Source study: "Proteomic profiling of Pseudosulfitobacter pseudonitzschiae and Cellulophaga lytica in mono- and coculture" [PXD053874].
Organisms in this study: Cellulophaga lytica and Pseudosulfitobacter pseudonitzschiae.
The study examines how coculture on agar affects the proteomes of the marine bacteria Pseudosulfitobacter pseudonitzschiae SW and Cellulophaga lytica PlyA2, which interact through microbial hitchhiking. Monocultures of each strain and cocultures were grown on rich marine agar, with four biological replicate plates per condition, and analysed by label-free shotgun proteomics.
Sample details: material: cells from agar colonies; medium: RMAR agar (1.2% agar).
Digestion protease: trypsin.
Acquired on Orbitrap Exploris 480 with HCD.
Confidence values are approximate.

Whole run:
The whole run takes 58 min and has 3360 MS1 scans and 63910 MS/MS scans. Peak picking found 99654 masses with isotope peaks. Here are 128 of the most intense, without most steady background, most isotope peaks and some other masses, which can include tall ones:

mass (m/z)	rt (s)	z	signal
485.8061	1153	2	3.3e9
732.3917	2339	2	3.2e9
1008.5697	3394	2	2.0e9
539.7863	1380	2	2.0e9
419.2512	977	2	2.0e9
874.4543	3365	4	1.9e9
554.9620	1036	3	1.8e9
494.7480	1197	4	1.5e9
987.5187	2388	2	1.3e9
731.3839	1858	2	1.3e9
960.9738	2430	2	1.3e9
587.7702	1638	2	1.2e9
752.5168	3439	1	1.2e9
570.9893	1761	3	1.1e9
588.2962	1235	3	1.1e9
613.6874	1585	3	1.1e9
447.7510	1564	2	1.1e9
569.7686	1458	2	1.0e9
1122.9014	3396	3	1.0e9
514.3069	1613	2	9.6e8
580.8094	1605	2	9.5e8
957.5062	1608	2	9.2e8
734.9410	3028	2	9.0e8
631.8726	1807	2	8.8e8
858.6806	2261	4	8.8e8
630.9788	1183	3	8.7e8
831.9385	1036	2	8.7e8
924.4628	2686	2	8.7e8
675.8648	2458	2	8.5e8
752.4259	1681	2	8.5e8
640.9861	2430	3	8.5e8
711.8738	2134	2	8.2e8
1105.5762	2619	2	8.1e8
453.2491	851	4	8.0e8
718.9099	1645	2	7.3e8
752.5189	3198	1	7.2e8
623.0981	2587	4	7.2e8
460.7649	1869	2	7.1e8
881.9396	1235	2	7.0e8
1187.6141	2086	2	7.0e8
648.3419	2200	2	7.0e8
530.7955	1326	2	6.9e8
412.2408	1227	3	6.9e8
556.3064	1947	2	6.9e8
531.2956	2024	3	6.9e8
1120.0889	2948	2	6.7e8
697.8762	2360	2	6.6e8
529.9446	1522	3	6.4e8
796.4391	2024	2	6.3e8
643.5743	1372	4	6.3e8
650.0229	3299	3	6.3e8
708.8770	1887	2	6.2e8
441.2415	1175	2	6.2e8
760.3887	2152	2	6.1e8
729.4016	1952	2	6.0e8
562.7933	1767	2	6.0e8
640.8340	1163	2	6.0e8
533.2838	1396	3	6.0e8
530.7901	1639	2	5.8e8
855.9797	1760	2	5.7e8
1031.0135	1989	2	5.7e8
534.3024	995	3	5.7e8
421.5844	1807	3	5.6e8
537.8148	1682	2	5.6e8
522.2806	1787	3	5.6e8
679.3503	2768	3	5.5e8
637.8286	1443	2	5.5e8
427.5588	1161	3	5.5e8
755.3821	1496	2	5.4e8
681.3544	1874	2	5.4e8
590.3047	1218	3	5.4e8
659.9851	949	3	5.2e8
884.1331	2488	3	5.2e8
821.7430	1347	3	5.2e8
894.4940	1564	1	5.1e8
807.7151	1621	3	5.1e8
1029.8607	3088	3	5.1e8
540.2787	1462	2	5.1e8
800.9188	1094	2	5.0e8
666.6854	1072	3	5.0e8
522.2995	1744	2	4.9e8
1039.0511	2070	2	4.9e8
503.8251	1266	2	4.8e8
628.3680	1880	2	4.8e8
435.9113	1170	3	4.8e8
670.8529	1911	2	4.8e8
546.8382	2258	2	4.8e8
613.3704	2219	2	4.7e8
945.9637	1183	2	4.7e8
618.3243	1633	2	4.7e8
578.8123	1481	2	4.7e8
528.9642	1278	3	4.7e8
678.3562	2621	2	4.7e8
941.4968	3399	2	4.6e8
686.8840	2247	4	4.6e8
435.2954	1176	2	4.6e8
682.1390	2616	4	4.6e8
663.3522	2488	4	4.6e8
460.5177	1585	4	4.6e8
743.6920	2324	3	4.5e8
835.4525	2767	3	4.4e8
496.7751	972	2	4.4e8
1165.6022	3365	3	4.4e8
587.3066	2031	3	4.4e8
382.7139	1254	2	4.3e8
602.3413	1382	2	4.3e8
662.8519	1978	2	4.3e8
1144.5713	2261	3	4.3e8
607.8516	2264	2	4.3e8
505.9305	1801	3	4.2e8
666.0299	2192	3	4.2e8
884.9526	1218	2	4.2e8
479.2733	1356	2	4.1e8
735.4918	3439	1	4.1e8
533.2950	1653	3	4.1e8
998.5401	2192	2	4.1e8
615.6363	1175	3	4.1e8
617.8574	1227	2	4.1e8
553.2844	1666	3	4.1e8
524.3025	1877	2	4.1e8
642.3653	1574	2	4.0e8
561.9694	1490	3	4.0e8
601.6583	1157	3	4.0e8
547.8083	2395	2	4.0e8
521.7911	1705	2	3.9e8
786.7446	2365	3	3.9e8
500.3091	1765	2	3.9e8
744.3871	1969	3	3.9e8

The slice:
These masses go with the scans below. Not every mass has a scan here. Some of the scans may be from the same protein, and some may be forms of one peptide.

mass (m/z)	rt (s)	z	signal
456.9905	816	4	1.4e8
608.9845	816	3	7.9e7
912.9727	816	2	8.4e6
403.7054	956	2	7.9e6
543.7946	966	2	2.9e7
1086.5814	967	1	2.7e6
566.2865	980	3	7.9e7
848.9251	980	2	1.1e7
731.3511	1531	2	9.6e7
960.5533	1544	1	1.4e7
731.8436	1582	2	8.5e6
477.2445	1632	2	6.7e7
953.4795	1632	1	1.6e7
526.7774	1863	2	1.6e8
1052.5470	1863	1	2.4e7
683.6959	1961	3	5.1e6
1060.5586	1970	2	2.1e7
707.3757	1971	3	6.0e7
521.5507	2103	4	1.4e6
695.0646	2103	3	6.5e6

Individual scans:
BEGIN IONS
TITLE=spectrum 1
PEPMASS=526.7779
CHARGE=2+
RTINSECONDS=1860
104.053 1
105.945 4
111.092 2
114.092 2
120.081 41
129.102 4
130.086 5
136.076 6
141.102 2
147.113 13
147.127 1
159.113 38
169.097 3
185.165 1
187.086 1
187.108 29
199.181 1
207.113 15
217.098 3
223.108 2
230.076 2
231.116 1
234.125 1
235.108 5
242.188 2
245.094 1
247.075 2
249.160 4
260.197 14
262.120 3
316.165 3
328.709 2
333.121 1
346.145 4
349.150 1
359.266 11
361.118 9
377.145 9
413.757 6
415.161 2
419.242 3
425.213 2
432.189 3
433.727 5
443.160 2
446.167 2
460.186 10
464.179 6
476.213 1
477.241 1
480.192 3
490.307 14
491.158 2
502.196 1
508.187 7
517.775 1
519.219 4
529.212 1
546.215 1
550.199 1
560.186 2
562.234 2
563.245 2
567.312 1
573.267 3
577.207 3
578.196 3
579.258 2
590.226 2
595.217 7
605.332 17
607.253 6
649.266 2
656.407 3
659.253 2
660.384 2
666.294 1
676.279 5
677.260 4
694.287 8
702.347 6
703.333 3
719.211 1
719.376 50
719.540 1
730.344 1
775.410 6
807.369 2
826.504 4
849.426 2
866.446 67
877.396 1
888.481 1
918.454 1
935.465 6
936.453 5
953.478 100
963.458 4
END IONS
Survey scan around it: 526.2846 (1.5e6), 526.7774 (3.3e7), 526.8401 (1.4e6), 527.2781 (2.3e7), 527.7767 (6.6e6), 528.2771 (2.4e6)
Plausible peptides:
1) VSFNDMVLK, 99%
From: Dihydrolipoamide acetyltransferase component of pyruvate dehydrogenase complex (Celly_2072, F0REB8)
Ions assigned: 104.053 [imm. M], 120.081 [imm. F], 129.102 [y1-H2O], 130.086 [y1-NH3], 147.113 [y1], 159.113 [a2], 169.097 [b2-H2O], 187.108 [b2], 207.113 [SF-CO internal], 217.098 [SF-H2O internal], 230.076 [ND internal], 231.116 [MV internal], 234.125 [FN-CO internal], 235.108 [SF internal], 242.188 [y2-H2O], 247.075 [DM internal], 260.197 [y2], 262.120 [FN internal], 316.165 [b3-H2O], 346.145 [DMV internal], 349.150 [SFN internal], 359.266 [y3], 361.118 [NDM internal], 377.145 [FND internal], 425.213 [y7-NH3++], 433.727 [y7++], 460.186 [NDMV internal], 464.179 [SFND internal], 477.241 [y8++], 490.307 [y4], 508.187 [FNDM internal], 517.775 [precursor-H2O++], 546.215 [b5-NH3], 563.245 [b5], 605.332 [y5], 666.294 [a6], 676.279 [b6-H2O], 677.260 [b6-NH3], 694.287 [b6], 702.347 [y6-NH3], 719.376 [y6], 849.426 [y7-NH3], 866.446 [y7], 935.465 [y8-H2O], 936.453 [y8-NH3], 953.478 [y8]

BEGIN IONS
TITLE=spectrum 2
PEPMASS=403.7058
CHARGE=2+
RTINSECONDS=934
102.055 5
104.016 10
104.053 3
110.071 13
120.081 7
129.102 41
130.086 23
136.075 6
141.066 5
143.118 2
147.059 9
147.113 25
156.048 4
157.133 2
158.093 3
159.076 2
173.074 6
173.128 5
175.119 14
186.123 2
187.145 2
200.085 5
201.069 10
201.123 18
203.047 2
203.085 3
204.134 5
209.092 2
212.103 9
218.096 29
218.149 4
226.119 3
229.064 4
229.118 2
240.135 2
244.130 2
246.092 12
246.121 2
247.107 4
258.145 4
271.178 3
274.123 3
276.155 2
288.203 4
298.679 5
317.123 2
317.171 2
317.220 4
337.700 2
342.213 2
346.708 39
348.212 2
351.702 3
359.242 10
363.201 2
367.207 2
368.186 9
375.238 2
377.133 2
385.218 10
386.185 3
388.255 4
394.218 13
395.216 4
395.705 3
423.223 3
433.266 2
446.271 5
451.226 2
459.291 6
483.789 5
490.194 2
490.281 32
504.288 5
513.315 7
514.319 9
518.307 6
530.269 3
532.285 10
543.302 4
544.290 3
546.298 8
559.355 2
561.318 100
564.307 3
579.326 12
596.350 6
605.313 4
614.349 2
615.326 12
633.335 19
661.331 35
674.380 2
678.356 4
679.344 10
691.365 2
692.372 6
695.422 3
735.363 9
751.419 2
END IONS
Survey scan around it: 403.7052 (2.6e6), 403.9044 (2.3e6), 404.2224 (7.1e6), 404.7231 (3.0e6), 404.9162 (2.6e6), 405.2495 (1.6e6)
Plausible peptides:
1) AC[+71.0371]AMALR, 90%
From: Dihydrolipoamide acetyltransferase component of pyruvate dehydrogenase complex (Celly_2072, F0REB8)
Ions assigned: 104.053 [imm. M], 158.093 [y1-NH3], 175.119 [y1], 218.096 [a2], 246.092 [b2], 271.178 [y2-NH3], 274.123 [AMA internal], 288.203 [y2], 342.213 [y3-NH3], 359.242 [y3], 368.186 [y6++], 377.133 [C[+71.0371]AM internal], 490.281 [y4], 544.290 [y5-NH3], 561.318 [y5], 735.363 [y6]

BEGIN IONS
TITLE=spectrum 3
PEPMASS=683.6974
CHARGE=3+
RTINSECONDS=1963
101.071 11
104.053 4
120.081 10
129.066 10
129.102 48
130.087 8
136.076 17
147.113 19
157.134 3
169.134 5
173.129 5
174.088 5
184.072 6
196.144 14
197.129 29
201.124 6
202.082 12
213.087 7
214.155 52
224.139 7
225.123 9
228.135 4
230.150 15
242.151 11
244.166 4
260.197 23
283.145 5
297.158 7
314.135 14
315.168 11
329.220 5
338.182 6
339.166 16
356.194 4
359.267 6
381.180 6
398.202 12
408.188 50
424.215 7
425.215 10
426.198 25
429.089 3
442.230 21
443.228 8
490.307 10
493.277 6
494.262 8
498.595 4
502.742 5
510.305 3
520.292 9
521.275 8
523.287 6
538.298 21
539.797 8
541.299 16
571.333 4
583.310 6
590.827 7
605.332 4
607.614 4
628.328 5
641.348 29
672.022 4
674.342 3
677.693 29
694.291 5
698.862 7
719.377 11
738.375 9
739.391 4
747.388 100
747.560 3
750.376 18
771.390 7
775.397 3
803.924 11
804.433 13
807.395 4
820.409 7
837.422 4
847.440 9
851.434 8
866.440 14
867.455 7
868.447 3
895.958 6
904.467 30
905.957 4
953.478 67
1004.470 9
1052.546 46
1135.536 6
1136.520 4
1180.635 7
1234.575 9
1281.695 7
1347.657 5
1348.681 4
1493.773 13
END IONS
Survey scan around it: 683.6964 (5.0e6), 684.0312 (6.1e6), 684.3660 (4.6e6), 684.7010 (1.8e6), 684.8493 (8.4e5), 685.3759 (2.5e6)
Against scan 1, this peptide measures about 996.53 Da heavier. Shared peaks include scan 1's y1, y2, y3, y4, y5, y6, y7 and y8.
Plausible peptides:
1) QINSLPDTKVSFNDMVLK, 99%
From: Dihydrolipoamide acetyltransferase component of pyruvate dehydrogenase complex (Celly_2072, F0REB8)
Ions assigned: 101.071 [a1], 104.053 [imm. M], 120.081 [imm. F], 129.102 [y1-H2O], 130.087 [y1-NH3], 147.113 [y1], 173.129 [SL-CO internal], 174.088 [NS-CO internal], 184.072 [NS-H2O internal], 201.124 [SL internal], 202.082 [NS internal], 213.087 [PD internal], 214.155 [a2], 224.139 [b2-H2O], 225.123 [b2-NH3], 228.135 [IN internal], 230.150 [TK internal], 242.151 [b2], 260.197 [y2], 297.158 [INS-H2O internal], 314.135 [PDT internal], 315.168 [INS internal], 329.220 [TKV internal], 338.182 [b3-H2O], 339.166 [b3-NH3], 356.194 [b3], 359.267 [y3], 425.215 [b4-H2O], 426.198 [b4-NH3], 442.230 [PDTK internal], 443.228 [b4], 490.307 [y4], 538.298 [b5-H2O], 539.797 [b10-H2O++], 541.299 [PDTKV internal], 583.310 [b11-H2O++], 590.827 [y10++], 605.332 [y5], 628.328 [PDTKVS internal], 641.348 [y11++], 677.693 [precursor-H2O+++], 698.862 [y12++], 719.377 [y6], 738.375 [y13-H2O++], 747.388 [y13++], 750.376 [b7-H2O], 771.390 [b14-H2O++], 803.924 [y14++], 804.433 [y14++ iso1], 847.440 [y15++], 851.434 [b8-H2O], 866.440 [y7], 895.958 [y16-NH3++], 904.467 [y16++], 953.478 [y8], 1052.546 [y9], 1180.635 [y10], 1281.695 [y11], 1493.773 [y13]

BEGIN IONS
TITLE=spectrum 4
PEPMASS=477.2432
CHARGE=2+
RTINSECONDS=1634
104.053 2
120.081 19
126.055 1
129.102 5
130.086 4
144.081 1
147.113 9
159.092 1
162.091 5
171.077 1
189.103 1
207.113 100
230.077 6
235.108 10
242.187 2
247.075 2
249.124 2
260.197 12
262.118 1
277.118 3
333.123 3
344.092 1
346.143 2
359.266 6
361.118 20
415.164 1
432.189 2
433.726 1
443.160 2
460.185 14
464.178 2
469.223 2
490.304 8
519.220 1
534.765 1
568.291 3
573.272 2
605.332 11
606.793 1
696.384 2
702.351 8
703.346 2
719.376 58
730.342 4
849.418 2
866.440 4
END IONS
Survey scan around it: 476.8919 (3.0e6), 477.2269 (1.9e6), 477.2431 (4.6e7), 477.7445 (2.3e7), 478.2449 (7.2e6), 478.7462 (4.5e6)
Compared with scan 1, this peptide measures about 99.07 Da lighter. Shared peaks include that scan's y1, y2, y3, y4, y5, y6, y7 and y7++. Shifted by that mass: scan 1's b5 to 464.178 (b4 here).
Plausible peptides:
1) SFNDMVLK, 99%
From: Dihydrolipoamide acetyltransferase component of pyruvate dehydrogenase complex (Celly_2072, F0REB8)
Ions assigned: 104.053 [imm. M], 120.081 [imm. F], 129.102 [y1-H2O], 130.086 [y1-NH3], 147.113 [y1], 207.113 [a2], 230.077 [ND internal], 235.108 [b2], 242.187 [y2-H2O], 247.075 [DM internal], 260.197 [y2], 262.118 [FN internal], 346.143 [DMV internal], 359.266 [y3], 361.118 [NDM internal], 433.726 [y7++], 460.185 [NDMV internal], 464.178 [b4], 490.304 [y4], 605.332 [y5], 702.351 [y6-NH3], 719.376 [y6], 849.418 [y7-NH3], 866.440 [y7]

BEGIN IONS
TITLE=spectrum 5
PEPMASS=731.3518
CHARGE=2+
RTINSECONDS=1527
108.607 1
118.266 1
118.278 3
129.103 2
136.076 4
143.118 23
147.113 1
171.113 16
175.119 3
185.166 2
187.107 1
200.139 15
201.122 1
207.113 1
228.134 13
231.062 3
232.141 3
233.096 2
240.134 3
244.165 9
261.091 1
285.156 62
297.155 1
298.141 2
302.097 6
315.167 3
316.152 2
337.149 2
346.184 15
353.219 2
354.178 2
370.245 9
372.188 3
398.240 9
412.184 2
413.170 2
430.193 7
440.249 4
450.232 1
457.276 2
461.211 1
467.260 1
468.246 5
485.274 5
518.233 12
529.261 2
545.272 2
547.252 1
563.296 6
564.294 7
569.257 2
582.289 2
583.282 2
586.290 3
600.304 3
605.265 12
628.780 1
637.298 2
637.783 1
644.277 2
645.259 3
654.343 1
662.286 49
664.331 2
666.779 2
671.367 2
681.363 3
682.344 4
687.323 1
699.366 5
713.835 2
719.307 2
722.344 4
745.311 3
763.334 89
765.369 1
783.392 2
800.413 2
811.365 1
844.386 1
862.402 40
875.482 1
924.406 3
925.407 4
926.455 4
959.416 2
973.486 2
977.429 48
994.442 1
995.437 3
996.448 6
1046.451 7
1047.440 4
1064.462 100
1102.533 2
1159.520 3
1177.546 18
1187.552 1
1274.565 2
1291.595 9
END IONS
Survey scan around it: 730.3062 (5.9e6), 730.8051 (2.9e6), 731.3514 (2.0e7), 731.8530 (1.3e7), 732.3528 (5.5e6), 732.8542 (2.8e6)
Plausible peptides:
1) GINLSDVTGSGDNGR, 99%
From: Dihydrolipoamide acetyltransferase component of pyruvate dehydrogenase complex (Celly_2072, F0REB8)
Ions assigned: 143.118 [a2], 171.113 [b2], 175.119 [y1], 200.139 [IN-CO internal], 201.122 [LS internal], 228.134 [IN internal], 232.141 [y2], 285.156 [b3], 297.155 [NLS-H2O internal], 298.141 [LSD-H2O internal], 315.167 [NLS internal], 316.152 [LSD internal], 346.184 [y3], 370.245 [a4], 398.240 [b4], 430.193 [NLSD internal], 457.276 [a5], 461.211 [y4], 467.260 [b5-H2O], 468.246 [b5-NH3], 485.274 [b5], 518.233 [y5], 582.289 [b6-H2O], 600.304 [b6], 605.265 [y6], 637.298 [y13-H2O++], 637.783 [y13-NH3++], 644.277 [y7-H2O], 645.259 [y7-NH3], 662.286 [y7], 681.363 [b7-H2O], 682.344 [b7-NH3], 699.366 [b7], 722.344 [precursor-H2O++], 763.334 [y8], 783.392 [b8-NH3], 800.413 [b8], 844.386 [y9-H2O], 862.402 [y9], 926.455 [b10-H2O], 959.416 [y10-H2O], 977.429 [y10], 1046.451 [y11-H2O], 1047.440 [y11-NH3], 1064.462 [y11], 1177.546 [y12], 1274.565 [y13-NH3], 1291.595 [y13]

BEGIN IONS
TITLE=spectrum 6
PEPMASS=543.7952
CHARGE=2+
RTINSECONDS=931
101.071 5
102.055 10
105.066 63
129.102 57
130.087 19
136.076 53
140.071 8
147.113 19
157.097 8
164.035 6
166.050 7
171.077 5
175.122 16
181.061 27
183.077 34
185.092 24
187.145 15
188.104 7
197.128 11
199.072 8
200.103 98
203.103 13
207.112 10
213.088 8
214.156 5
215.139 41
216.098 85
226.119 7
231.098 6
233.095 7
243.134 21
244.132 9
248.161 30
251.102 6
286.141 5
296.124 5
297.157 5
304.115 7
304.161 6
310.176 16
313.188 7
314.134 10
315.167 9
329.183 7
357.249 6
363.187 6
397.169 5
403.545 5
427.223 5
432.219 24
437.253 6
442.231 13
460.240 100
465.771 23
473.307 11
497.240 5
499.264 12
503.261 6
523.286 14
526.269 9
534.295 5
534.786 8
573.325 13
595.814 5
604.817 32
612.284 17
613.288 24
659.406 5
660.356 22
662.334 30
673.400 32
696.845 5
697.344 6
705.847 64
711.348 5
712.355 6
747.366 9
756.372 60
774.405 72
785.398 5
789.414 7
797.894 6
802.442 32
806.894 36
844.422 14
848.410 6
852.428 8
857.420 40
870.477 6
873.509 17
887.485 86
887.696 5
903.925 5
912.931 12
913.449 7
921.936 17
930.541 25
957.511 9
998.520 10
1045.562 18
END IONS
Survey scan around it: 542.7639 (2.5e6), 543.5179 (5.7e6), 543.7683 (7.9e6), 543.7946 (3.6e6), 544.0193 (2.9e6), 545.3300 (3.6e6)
Plausible peptides:
1) AQINSLPDTK, 99%
From: Dihydrolipoamide acetyltransferase component of pyruvate dehydrogenase complex (Celly_2072, F0REB8)
Ions assigned: 101.071 [imm. Q], 129.102 [y1-H2O], 130.087 [y1-NH3], 147.113 [y1], 183.077 [b2-NH3], 200.103 [b2], 248.161 [y2], 296.124 [PDT-H2O internal], 297.157 [INS-H2O internal], 313.188 [b3], 314.134 [PDT internal], 315.167 [INS internal], 363.187 [y3], 442.231 [y4-H2O], 460.240 [y4], 497.240 [b5-NH3], 499.264 [y9-H2O++], 534.786 [precursor-H2O++], 573.325 [y5], 660.356 [y6], 774.405 [y7], 887.485 [y8], 998.520 [y9-NH3]
Probably co-isolated: SQIETTTSDYDKEKLQER (4+, m/z 543.52): 216.098 [b2], 304.161 [y2], 329.183 [b3], 432.219 [y3], 673.400 [y5], 802.442 [y6], 930.541 [y7], 1045.562 [y8]

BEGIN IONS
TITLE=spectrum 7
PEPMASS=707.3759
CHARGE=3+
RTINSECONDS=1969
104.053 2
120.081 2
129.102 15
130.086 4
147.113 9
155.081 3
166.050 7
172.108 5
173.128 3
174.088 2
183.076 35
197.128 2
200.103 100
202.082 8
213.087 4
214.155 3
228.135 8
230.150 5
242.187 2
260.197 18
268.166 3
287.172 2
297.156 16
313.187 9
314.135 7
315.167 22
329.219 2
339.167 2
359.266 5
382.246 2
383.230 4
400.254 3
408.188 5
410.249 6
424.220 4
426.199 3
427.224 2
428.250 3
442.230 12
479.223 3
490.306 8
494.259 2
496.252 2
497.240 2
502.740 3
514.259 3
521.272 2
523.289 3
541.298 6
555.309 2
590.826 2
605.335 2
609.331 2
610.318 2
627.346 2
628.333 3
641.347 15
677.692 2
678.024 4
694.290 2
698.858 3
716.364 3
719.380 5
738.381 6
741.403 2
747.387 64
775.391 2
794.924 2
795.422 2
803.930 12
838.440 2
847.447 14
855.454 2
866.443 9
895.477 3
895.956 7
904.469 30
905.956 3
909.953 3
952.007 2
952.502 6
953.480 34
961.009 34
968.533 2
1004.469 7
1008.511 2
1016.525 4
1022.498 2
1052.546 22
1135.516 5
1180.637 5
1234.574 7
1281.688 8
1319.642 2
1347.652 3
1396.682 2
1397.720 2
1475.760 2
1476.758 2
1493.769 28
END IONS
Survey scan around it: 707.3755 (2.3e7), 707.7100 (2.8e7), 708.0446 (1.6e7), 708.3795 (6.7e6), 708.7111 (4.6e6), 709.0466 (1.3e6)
Compared with scan 3, this peptide measures about 71.04 Da heavier. Shared peaks include scan 3's y11, y11++, y12++, y13, y13++, y14++, y15++ and y16++. Moved by the same mass: scan 3's b2 to 313.187 (b3 here), b4 to 514.259 (b5 here).
Plausible peptides:
1) AQINSLPDTKVSFNDMVLK, 99%
From: Dihydrolipoamide acetyltransferase component of pyruvate dehydrogenase complex (Celly_2072, F0REB8)
Ions assigned: 104.053 [imm. M], 120.081 [imm. F], 129.102 [y1-H2O], 130.086 [y1-NH3], 147.113 [y1], 172.108 [a2], 174.088 [NS-CO internal], 183.076 [b2-NH3], 200.103 [b2], 202.082 [NS internal], 213.087 [PD internal], 228.135 [IN internal], 230.150 [TK internal], 242.187 [y2-H2O], 260.197 [y2], 297.156 [INS-H2O internal], 313.187 [b3], 314.135 [PDT internal], 315.167 [INS internal], 329.219 [TKV internal], 359.266 [y3], 428.250 [INSL internal], 442.230 [PDTK internal], 490.306 [y4], 496.252 [b5-H2O], 497.240 [b5-NH3], 514.259 [b5], 541.298 [PDTKV internal], 590.826 [y10++], 605.335 [y5], 609.331 [b6-H2O], 610.318 [b6-NH3], 627.346 [b6], 628.333 [PDTKVS internal], 641.347 [y11++], 698.858 [y12++], 719.380 [y6], 738.381 [y13-H2O++], 747.387 [y13++], 794.924 [y14-H2O++], 795.422 [y14-NH3++], 803.930 [y14++], 838.440 [y15-H2O++], 847.447 [y15++], 866.443 [y7], 895.956 [y16-NH3++], 904.469 [y16++], 952.007 [y17-H2O++], 952.502 [y17-NH3++], 953.480 [y8], 961.009 [y17++], 1016.525 [y18-NH3++], 1052.546 [y9], 1180.637 [y10], 1281.688 [y11], 1475.760 [y13-H2O], 1476.758 [y13-H2O iso1], 1493.769 [y13]

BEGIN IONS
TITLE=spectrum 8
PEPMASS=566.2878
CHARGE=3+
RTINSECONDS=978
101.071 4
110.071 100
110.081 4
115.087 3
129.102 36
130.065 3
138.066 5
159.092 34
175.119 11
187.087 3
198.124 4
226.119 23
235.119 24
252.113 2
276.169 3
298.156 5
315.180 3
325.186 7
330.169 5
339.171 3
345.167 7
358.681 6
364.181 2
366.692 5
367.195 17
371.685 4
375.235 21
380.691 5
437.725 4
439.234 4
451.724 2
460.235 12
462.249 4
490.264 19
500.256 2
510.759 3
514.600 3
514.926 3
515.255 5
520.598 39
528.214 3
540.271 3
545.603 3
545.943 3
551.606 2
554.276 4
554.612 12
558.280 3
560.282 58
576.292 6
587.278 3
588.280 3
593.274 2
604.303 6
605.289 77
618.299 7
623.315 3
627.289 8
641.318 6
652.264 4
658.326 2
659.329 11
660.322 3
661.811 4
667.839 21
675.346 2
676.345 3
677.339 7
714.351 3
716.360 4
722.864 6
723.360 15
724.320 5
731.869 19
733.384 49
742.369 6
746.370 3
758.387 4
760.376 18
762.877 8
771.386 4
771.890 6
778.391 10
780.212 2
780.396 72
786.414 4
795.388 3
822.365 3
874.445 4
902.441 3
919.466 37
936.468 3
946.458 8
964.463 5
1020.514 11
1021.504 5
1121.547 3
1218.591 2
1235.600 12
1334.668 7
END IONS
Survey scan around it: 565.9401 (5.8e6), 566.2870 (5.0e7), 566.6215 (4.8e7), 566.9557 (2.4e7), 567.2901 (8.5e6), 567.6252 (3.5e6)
Plausible peptides:
1) HPQVNTTWKDDVTR, 99%
From: Dihydrolipoamide acetyltransferase component of pyruvate dehydrogenase complex (Celly_2072, F0REB8)
Ions assigned: 101.071 [imm. Q], 110.071 [imm. H], 159.092 [imm. W], 175.119 [y1], 198.124 [PQ-CO internal], 226.119 [PQ internal], 235.119 [b2], 276.169 [y2], 315.180 [WK internal], 325.186 [PQV internal], 330.169 [b6-H2O++], 339.171 [b6++], 345.167 [b3-H2O], 358.681 [y6-NH3++], 367.195 [y6++], 375.235 [y3], 380.691 [b7-H2O++], 451.724 [y7-NH3++], 460.235 [y7++], 462.249 [b4], 490.264 [y4], 510.759 [y8++], 520.598 [y13+++], 558.280 [b5-H2O], 560.282 [precursor-H2O+++], 576.292 [b5], 587.278 [y5-H2O], 604.303 [b10++], 605.289 [y5], 618.299 [y10++], 659.329 [b6-H2O], 661.811 [b11++], 667.839 [y11++], 677.339 [b6], 716.360 [y6-NH3], 722.864 [y12-H2O++], 723.360 [y12-NH3++], 731.869 [y12++], 733.384 [y6], 760.376 [b7-H2O], 771.386 [y13-H2O++], 771.890 [y13-NH3++], 778.391 [b7], 780.396 [y13++], 902.441 [y7-NH3], 919.466 [y7], 936.468 [a8], 946.458 [b8-H2O], 964.463 [b8], 1020.514 [y8], 1121.547 [y9], 1218.591 [y10-NH3], 1235.600 [y10], 1334.668 [y11]

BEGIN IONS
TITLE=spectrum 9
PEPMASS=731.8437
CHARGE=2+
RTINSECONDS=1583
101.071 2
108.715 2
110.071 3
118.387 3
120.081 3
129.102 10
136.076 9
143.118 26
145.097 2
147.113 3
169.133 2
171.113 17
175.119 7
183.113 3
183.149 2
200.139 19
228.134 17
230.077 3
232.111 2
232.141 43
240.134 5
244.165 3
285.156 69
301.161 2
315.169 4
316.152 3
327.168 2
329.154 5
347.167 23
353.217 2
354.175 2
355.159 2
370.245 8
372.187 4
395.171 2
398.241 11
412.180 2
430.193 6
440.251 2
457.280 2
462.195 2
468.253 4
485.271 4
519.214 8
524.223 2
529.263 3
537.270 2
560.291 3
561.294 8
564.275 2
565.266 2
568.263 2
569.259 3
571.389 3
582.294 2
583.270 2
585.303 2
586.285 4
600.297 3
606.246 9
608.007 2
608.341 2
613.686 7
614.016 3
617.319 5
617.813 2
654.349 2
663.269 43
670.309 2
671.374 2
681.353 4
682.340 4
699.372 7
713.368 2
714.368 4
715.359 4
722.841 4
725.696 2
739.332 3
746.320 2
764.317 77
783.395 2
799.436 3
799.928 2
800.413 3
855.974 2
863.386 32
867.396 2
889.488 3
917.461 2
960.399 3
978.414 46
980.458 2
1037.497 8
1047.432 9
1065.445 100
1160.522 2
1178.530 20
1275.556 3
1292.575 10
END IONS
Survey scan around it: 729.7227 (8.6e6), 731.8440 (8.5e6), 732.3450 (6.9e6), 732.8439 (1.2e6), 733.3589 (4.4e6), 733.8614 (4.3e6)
Relative to scan 5, the neutral mass is about 0.98 Da heavier. The peaks in common include that scan's b3, b4, b5, b6, b7, b8, y1 and y2. Moved by the same mass: that scan's y3 to 347.167, y4 to 462.195, y5 to 519.214, y6 to 606.246, y7 to 663.269.
Plausible peptides:
1) GINLSDVTGSGDN[Deamidated]GR, 99%
From: Dihydrolipoamide acetyltransferase component of pyruvate dehydrogenase complex (Celly_2072, F0REB8)
Ions assigned: 143.118 [a2], 171.113 [b2], 175.119 [y1], 200.139 [IN-CO internal], 228.134 [IN internal], 232.141 [y2], 285.156 [b3], 315.169 [NLS internal], 316.152 [LSD internal], 347.167 [y3], 370.245 [a4], 398.241 [b4], 430.193 [NLSD internal], 457.280 [a5], 462.195 [y4], 485.271 [b5], 519.214 [y5], 524.223 [y11-H2O++], 582.294 [b6-H2O], 583.270 [b6-NH3], 600.297 [b6], 606.246 [y6], 663.269 [y7], 671.374 [a7], 681.353 [b7-H2O], 682.340 [b7-NH3], 699.372 [b7], 722.841 [precursor-H2O++], 764.317 [y8], 783.395 [b8-NH3], 800.413 [b8], 863.386 [y9], 960.399 [y10-H2O], 978.414 [y10], 1047.432 [y11-H2O], 1065.445 [y11], 1160.522 [y12-H2O], 1178.530 [y12], 1275.556 [y13-NH3], 1292.575 [y13]

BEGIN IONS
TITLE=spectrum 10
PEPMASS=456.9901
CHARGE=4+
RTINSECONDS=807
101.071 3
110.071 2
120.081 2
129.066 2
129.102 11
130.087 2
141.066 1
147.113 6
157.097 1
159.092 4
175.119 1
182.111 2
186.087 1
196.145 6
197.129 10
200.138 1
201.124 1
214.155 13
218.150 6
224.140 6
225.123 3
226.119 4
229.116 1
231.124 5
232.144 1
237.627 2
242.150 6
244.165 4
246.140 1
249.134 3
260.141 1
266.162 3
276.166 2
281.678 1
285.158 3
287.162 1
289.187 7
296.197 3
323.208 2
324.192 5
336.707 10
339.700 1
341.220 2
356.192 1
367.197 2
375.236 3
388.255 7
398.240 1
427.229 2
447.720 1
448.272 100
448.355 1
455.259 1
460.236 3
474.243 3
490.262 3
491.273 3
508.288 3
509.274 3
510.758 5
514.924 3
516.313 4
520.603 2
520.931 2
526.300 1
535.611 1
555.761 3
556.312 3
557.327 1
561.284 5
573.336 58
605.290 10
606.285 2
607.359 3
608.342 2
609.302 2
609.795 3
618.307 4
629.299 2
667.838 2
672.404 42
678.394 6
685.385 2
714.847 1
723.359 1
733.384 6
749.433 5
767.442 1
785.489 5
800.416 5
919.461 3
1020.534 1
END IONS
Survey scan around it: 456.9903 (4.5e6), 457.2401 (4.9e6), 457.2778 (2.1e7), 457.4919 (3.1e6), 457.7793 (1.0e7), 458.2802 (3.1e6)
Against scan 8, the neutral mass is about 128.09 Da heavier. Shared peaks include scan 8's y6, y6++, y7, y7++, y8++, y10++, y11++ and y13+++.
Plausible peptides:
1) KHPQVNTTWKDDVTR, 99%
From: Dihydrolipoamide acetyltransferase component of pyruvate dehydrogenase complex (Celly_2072, F0REB8)
Ions assigned: 101.071 [imm. Q], 110.071 [imm. H], 159.092 [imm. W], 175.119 [y1], 182.111 [b3++], 237.627 [b4-NH3++], 246.140 [b4++], 249.134 [b2-NH3], 266.162 [b2], 276.166 [y2], 287.162 [b5-NH3++], 367.197 [y6++], 375.236 [y3], 460.236 [y7++], 474.243 [b4-NH3], 490.262 [y4], 491.273 [b4], 510.758 [y8++], 520.603 [y13+++], 561.284 [y9++], 605.290 [y5], 609.302 [y10-H2O++], 609.795 [y10-NH3++], 618.307 [y10++], 667.838 [y11++], 723.359 [y12-NH3++], 733.384 [y6], 919.461 [y7]
Probably co-isolated: QLVGQVAAK (2+, m/z 457.28): 147.113 [y1], 218.150 [y2], 242.150 [b2], 289.187 [y3], 341.220 [b3], 388.255 [y4], 398.240 [b4], 516.313 [y5], 526.300 [b5], 573.336 [y6], 672.404 [y7], 767.442 [b8], 785.489 [y8]

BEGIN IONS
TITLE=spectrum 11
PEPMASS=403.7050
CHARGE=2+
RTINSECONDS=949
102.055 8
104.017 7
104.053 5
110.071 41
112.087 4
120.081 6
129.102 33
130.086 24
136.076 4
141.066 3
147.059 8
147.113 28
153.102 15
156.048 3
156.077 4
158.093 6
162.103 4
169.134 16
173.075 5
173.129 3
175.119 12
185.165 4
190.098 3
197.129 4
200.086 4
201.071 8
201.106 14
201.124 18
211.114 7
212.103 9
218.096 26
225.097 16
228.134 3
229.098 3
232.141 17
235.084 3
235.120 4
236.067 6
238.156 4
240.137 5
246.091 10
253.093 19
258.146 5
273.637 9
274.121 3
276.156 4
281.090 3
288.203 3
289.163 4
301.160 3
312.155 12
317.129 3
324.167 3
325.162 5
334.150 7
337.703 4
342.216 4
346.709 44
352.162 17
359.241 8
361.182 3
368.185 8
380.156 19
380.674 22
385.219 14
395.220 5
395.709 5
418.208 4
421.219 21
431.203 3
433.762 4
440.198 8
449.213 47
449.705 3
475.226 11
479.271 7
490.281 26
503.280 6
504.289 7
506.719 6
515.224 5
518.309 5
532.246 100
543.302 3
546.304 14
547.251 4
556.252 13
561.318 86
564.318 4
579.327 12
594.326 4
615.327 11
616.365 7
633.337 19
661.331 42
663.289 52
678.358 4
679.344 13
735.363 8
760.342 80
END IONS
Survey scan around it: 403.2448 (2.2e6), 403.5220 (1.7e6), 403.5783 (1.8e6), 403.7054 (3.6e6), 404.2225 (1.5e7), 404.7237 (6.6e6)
The same precursor as scan 2 and at about the same time. Shared peaks include scan 2's b2, y1, y2, y3, y4, y5, y6 and y6++.
Plausible peptides:
1) AC[+71.0371]AMALR, 90%
From: Dihydrolipoamide acetyltransferase component of pyruvate dehydrogenase complex (Celly_2072, F0REB8)
Ions assigned: 104.053 [imm. M], 112.087 [imm. R-NH3], 158.093 [y1-NH3], 175.119 [y1], 218.096 [a2], 246.091 [b2], 288.203 [y2], 317.129 [b3], 342.216 [y3-NH3], 359.241 [y3], 368.185 [y6++], 490.281 [y4], 561.318 [y5], 735.363 [y6]

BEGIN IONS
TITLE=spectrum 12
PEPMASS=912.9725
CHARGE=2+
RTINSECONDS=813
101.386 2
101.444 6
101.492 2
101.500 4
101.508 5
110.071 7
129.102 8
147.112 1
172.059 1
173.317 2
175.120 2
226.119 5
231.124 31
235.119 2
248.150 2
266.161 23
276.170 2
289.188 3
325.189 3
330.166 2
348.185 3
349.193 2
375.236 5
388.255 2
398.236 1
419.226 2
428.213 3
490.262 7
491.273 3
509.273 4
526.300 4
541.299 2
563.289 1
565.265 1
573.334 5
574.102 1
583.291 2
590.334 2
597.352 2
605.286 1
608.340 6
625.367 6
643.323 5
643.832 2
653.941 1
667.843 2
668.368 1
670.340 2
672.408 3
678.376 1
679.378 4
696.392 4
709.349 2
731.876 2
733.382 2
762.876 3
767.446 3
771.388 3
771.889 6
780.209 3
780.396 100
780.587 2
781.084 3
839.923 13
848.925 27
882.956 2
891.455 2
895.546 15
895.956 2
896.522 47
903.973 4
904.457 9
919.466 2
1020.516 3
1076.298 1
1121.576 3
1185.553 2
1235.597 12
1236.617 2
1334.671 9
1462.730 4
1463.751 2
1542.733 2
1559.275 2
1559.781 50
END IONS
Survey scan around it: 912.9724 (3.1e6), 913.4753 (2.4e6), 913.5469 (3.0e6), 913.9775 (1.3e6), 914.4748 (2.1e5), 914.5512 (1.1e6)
Same neutral mass as scan 10, in a different charge state and at about the same time. Shared peaks include scan 10's y1, y2, y3, y4, y5, y6, y7 and y11++.
Plausible peptides:
1) KHPQVNTTWKDDVTR, 99%
From: Dihydrolipoamide acetyltransferase component of pyruvate dehydrogenase complex (Celly_2072, F0REB8)
Ions assigned: 110.071 [imm. H], 175.120 [y1], 226.119 [PQ internal], 235.119 [HP internal], 248.150 [b2-H2O], 266.161 [b2], 276.170 [y2], 325.189 [PQV internal], 375.236 [y3], 490.262 [y4], 491.273 [b4], 590.334 [b5], 605.286 [y5], 667.843 [y11++], 731.876 [y12++], 733.382 [y6], 771.388 [y13-H2O++], 771.889 [y13-NH3++], 780.396 [y13++], 839.923 [y14-H2O++], 848.925 [y14++], 903.973 [precursor-H2O++], 904.457 [precursor-NH3++], 919.466 [y7], 1020.516 [y8], 1121.576 [y9], 1235.597 [y10], 1334.671 [y11], 1462.730 [y12], 1542.733 [y13-NH3], 1559.781 [y13]

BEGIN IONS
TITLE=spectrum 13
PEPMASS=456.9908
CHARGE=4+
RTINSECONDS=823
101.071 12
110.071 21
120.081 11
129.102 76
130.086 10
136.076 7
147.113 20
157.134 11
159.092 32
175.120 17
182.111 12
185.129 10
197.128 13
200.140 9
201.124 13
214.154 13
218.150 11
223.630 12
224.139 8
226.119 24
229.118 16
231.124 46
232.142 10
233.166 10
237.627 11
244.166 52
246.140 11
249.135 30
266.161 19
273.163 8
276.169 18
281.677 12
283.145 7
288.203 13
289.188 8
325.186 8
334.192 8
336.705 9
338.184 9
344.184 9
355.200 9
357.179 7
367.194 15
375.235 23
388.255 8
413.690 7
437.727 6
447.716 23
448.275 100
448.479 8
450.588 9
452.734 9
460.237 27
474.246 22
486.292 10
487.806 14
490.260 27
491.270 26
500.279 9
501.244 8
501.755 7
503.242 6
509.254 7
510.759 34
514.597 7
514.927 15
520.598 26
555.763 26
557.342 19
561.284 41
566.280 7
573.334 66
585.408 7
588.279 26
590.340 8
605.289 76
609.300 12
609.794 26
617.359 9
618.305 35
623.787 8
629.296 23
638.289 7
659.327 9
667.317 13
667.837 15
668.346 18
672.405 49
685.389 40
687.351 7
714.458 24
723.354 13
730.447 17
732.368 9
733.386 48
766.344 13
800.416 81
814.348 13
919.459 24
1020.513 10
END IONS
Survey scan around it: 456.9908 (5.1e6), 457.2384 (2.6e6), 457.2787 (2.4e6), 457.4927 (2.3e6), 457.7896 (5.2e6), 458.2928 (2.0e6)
The same precursor as scan 10 and at about the same time. Recurring here: scan 10's y6++, y7, y7++, y8++, y9++, y10++, y11++ and y13+++.
Plausible peptides:
1) KHPQVNTTWKDDVTR, 99%
From: Dihydrolipoamide acetyltransferase component of pyruvate dehydrogenase complex (Celly_2072, F0REB8)
Ions assigned: 101.071 [imm. Q], 110.071 [imm. H], 159.092 [imm. W], 175.120 [y1], 182.111 [b3++], 237.627 [b4-NH3++], 246.140 [b4++], 249.135 [b2-NH3], 266.161 [b2], 276.169 [y2], 325.186 [PQV internal], 344.184 [b6-NH3++], 367.194 [y6++], 375.235 [y3], 452.734 [precursor-NH3++++], 460.237 [y7++], 474.246 [b4-NH3], 490.260 [y4], 491.270 [b4], 501.755 [y8-H2O++], 510.759 [y8++], 520.598 [y13+++], 561.284 [y9++], 566.280 [y14+++], 590.340 [b5], 605.289 [y5], 609.300 [y10-H2O++], 609.794 [y10-NH3++], 618.305 [y10++], 659.327 [b11-H2O++], 667.837 [y11++], 668.346 [b11++], 687.351 [b6-NH3], 723.354 [y12-NH3++], 733.386 [y6], 919.459 [y7], 1020.513 [y8]
Probably co-isolated: QLVGQVAAK (2+, m/z 457.28): 147.113 [y1], 218.150 [y2], 289.188 [y3], 388.255 [y4], 573.334 [y6], 672.405 [y7]

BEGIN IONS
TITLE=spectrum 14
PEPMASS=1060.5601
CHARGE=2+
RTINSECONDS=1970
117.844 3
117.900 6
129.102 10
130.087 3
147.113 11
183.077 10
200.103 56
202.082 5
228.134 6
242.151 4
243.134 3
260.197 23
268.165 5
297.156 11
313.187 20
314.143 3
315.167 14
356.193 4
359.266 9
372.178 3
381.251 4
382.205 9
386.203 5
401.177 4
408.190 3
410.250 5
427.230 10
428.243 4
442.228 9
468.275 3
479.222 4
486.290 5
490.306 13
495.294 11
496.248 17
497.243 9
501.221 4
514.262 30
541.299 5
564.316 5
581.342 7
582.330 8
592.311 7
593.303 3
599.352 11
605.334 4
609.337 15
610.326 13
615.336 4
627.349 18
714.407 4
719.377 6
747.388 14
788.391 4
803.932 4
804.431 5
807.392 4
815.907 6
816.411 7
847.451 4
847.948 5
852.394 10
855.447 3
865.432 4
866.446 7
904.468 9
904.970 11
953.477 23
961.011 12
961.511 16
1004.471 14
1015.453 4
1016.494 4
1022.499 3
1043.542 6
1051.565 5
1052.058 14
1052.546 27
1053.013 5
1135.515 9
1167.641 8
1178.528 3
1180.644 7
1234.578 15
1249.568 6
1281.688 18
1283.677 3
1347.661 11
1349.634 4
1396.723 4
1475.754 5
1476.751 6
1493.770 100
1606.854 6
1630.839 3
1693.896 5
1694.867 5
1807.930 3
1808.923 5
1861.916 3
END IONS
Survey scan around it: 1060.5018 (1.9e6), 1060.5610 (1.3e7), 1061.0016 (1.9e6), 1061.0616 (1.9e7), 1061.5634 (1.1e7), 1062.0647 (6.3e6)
Same neutral mass as scan 7, at another charge and at about the same time. The peaks in common include that scan's y10, y11, y13, y13++, y14++, y15++, y16++ and y17++.
Plausible peptides:
1) AQINSLPDTKVSFNDMVLK, 99%
From: Dihydrolipoamide acetyltransferase component of pyruvate dehydrogenase complex (Celly_2072, F0REB8)
Ions assigned: 129.102 [y1-H2O], 130.087 [y1-NH3], 147.113 [y1], 183.077 [b2-NH3], 200.103 [b2], 202.082 [NS internal], 228.134 [IN internal], 242.151 [QI internal], 260.197 [y2], 297.156 [INS-H2O internal], 313.187 [b3], 315.167 [INS internal], 356.193 [QIN internal], 359.266 [y3], 427.230 [b4], 442.228 [PDTK internal], 490.306 [y4], 496.248 [b5-H2O], 514.262 [b5], 541.299 [PDTKV internal], 599.352 [a6], 605.334 [y5], 609.337 [b6-H2O], 610.326 [b6-NH3], 627.349 [b6], 719.377 [y6], 747.388 [y13++], 803.932 [y14++], 804.431 [y14++ iso1], 807.392 [b15-NH3++], 815.907 [b15++], 816.411 [b15++ iso1], 847.451 [y15++], 847.948 [y15++ iso1], 866.446 [y7], 904.468 [y16++], 904.970 [y16++ iso1], 953.477 [y8], 961.011 [y17++], 961.511 [y17++ iso1], 1052.546 [y9], 1167.641 [b11], 1180.644 [y10], 1281.688 [y11], 1396.723 [y12], 1475.754 [y13-H2O], 1476.751 [y13-NH3], 1493.770 [y13], 1606.854 [y14], 1693.896 [y15], 1807.930 [y16], 1808.923 [y16 iso1]

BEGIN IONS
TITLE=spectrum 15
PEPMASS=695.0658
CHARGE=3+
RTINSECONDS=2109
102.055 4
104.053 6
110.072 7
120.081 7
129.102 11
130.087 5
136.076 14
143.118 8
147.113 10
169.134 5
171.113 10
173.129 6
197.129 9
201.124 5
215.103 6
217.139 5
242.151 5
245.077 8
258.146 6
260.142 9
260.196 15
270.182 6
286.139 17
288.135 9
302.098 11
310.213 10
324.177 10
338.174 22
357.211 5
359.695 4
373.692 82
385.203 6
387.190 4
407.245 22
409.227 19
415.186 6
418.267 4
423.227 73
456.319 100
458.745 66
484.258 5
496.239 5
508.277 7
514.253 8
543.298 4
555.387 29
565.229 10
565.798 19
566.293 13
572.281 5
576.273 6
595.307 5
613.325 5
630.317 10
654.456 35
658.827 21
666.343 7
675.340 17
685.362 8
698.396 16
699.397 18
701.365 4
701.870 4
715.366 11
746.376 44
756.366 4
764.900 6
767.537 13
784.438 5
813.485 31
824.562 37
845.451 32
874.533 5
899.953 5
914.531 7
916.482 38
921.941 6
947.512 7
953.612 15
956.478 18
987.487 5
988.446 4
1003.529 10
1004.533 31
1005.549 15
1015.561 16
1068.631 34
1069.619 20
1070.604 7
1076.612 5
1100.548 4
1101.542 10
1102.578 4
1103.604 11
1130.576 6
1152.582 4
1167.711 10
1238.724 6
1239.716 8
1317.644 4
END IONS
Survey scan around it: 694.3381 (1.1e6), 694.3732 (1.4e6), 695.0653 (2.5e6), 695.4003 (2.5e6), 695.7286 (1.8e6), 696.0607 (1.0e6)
Plausible peptides:
1) HIHMGVAVAVDEGLVVPVLK, 99%
From: Dihydrolipoamide acetyltransferase component of pyruvate dehydrogenase complex (Celly_2072, F0REB8)
Ions assigned: 102.055 [imm. E], 104.053 [imm. M], 110.072 [imm. H], 129.102 [y1-H2O], 130.087 [y1-NH3], 143.118 [VA-CO internal], 147.113 [y1], 169.134 [VP-CO internal], 171.113 [VA internal], 197.129 [VP internal], 215.103 [VD internal], 242.151 [AVA internal], 245.077 [DE internal], 260.196 [y2], 270.182 [VAV internal], 286.139 [AVD internal], 302.098 [DEG internal], 310.213 [PVL internal], 338.174 [b6++], 373.692 [b7++], 415.186 [AVDE internal], 423.227 [b8++], 456.319 [y4], 458.745 [b9++], 508.277 [b10++], 555.387 [y5], 565.798 [b11++], 576.273 [b5], 630.317 [b12++], 654.456 [y6], 658.827 [b13++], 675.340 [b6], 715.366 [b14++], 746.376 [b7], 764.900 [b15++], 767.537 [y7], 824.562 [y8], 845.451 [b8], 916.482 [b9], 953.612 [y9], 1015.561 [b10], 1068.631 [y10], 1102.578 [a11], 1130.576 [b11], 1167.711 [y11], 1238.724 [y12]
Probably co-isolated: VTSFHIVGDITTPNAIASLK (3+, m/z 695.38): 201.124 [b2], 418.267 [y4], 572.281 [b5], 685.362 [b6], 784.438 [b7], 813.485 [y8], 914.531 [y9], 956.478 [b9]

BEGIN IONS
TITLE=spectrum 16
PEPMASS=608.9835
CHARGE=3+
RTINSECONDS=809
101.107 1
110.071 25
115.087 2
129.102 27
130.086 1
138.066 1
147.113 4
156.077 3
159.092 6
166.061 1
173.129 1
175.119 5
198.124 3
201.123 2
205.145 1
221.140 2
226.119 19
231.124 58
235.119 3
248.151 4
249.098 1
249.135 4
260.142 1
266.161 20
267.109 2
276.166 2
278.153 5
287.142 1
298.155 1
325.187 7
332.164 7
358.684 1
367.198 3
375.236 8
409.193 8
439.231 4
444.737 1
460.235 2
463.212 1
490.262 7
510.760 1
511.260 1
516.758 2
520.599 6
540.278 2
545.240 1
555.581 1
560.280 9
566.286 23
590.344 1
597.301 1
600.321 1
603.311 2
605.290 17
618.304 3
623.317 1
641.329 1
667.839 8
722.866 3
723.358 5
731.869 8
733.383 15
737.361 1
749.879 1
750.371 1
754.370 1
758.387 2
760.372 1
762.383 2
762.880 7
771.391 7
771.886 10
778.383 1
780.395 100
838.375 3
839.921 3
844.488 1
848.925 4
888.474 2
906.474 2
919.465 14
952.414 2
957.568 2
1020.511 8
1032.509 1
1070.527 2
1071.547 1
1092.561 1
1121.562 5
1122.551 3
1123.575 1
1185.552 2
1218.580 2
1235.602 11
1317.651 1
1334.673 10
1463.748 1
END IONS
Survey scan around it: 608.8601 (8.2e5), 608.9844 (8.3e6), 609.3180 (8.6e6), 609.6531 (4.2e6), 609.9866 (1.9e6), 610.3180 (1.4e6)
The same neutral mass as scan 12, at another charge and at about the same time. Recurring here: that scan's y8, y9, y10, y11, y11++, y12++, y13++ and y14++.
Plausible peptides:
1) KHPQVNTTWKDDVTR, 99%
From: Dihydrolipoamide acetyltransferase component of pyruvate dehydrogenase complex (Celly_2072, F0REB8)
Ions assigned: 101.107 [a1], 110.071 [imm. H], 159.092 [imm. W], 173.129 [VT-CO internal], 175.119 [y1], 198.124 [PQ-CO internal], 201.123 [VT internal], 226.119 [PQ internal], 235.119 [HP internal], 248.151 [b2-H2O], 249.135 [b2-NH3], 266.161 [b2], 276.166 [y2], 325.187 [PQV internal], 358.684 [y6-NH3++], 367.198 [y6++], 375.236 [y3], 439.231 [PQVN internal], 444.737 [b8-H2O++], 460.235 [y7++], 490.262 [y4], 510.760 [y8++], 511.260 [y8++ iso1], 520.599 [y13+++], 540.278 [PQVNT internal], 545.240 [WKDD internal], 566.286 [y14+++], 590.344 [b5], 603.311 [precursor-NH3+++], 605.290 [y5], 618.304 [y10++], 641.329 [PQVNTT internal], 667.839 [y11++], 722.866 [y12-H2O++], 723.358 [y12-NH3++], 731.869 [y12++], 733.383 [y6], 771.391 [y13-H2O++], 771.886 [y13-NH3++], 780.395 [y13++], 839.921 [y14-H2O++], 848.925 [y14++], 888.474 [b8-H2O], 906.474 [b8], 919.465 [y7], 1020.511 [y8], 1092.561 [b9], 1121.562 [y9], 1218.580 [y10-NH3], 1235.602 [y10], 1334.673 [y11]

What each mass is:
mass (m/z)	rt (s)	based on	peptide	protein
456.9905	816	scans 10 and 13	KHPQVNTTWKDDVTR	Dihydrolipoamide acetyltransferase component of pyruvate dehydrogenase complex (F0REB8)
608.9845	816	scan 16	KHPQVNTTWKDDVTR	Dihydrolipoamide acetyltransferase component of pyruvate dehydrogenase complex (F0REB8)
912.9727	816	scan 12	KHPQVNTTWKDDVTR	Dihydrolipoamide acetyltransferase component of pyruvate dehydrogenase complex (F0REB8)
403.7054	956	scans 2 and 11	AC[+71.0371]AMALR	Dihydrolipoamide acetyltransferase component of pyruvate dehydrogenase complex (F0REB8)
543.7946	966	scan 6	AQINSLPDTK	Dihydrolipoamide acetyltransferase component of pyruvate dehydrogenase complex (F0REB8)
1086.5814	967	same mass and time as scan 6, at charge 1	AQINSLPDTK	Dihydrolipoamide acetyltransferase component of pyruvate dehydrogenase complex (F0REB8)
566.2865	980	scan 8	HPQVNTTWKDDVTR	Dihydrolipoamide acetyltransferase component of pyruvate dehydrogenase complex (F0REB8)
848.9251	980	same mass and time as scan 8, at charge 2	HPQVNTTWKDDVTR	Dihydrolipoamide acetyltransferase component of pyruvate dehydrogenase complex (F0REB8)
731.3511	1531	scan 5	GINLSDVTGSGDNGR	Dihydrolipoamide acetyltransferase component of pyruvate dehydrogenase complex (F0REB8)
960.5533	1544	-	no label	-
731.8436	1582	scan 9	GINLSDVTGSGDN[Deamidated]GR	Dihydrolipoamide acetyltransferase component of pyruvate dehydrogenase complex (F0REB8)
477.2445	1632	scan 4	SFNDMVLK	Dihydrolipoamide acetyltransferase component of pyruvate dehydrogenase complex (F0REB8)
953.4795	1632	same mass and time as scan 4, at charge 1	SFNDMVLK	Dihydrolipoamide acetyltransferase component of pyruvate dehydrogenase complex (F0REB8)
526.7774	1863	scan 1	VSFNDMVLK	Dihydrolipoamide acetyltransferase component of pyruvate dehydrogenase complex (F0REB8)
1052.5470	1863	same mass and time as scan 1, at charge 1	VSFNDMVLK	Dihydrolipoamide acetyltransferase component of pyruvate dehydrogenase complex (F0REB8)
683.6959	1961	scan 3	QINSLPDTKVSFNDMVLK	Dihydrolipoamide acetyltransferase component of pyruvate dehydrogenase complex (F0REB8)
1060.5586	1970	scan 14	AQINSLPDTKVSFNDMVLK	Dihydrolipoamide acetyltransferase component of pyruvate dehydrogenase complex (F0REB8)
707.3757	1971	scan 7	AQINSLPDTKVSFNDMVLK	Dihydrolipoamide acetyltransferase component of pyruvate dehydrogenase complex (F0REB8)
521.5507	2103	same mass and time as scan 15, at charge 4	HIHMGVAVAVDEGLVVPVLK	Dihydrolipoamide acetyltransferase component of pyruvate dehydrogenase complex (F0REB8)
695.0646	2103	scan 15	HIHMGVAVAVDEGLVVPVLK	Dihydrolipoamide acetyltransferase component of pyruvate dehydrogenase complex (F0REB8)

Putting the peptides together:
- Scans 1, 2, 3, 4, 5, 6, 7, 8, 9, 10, 11, 12, 13, 14, 15 and 16: 10 peptides of Dihydrolipoamide acetyltransferase component of pyruvate dehydrogenase complex (Celly_2072, F0REB8). These scans cover residues 261-275, 360-400 and 404-423 of its 541 residues.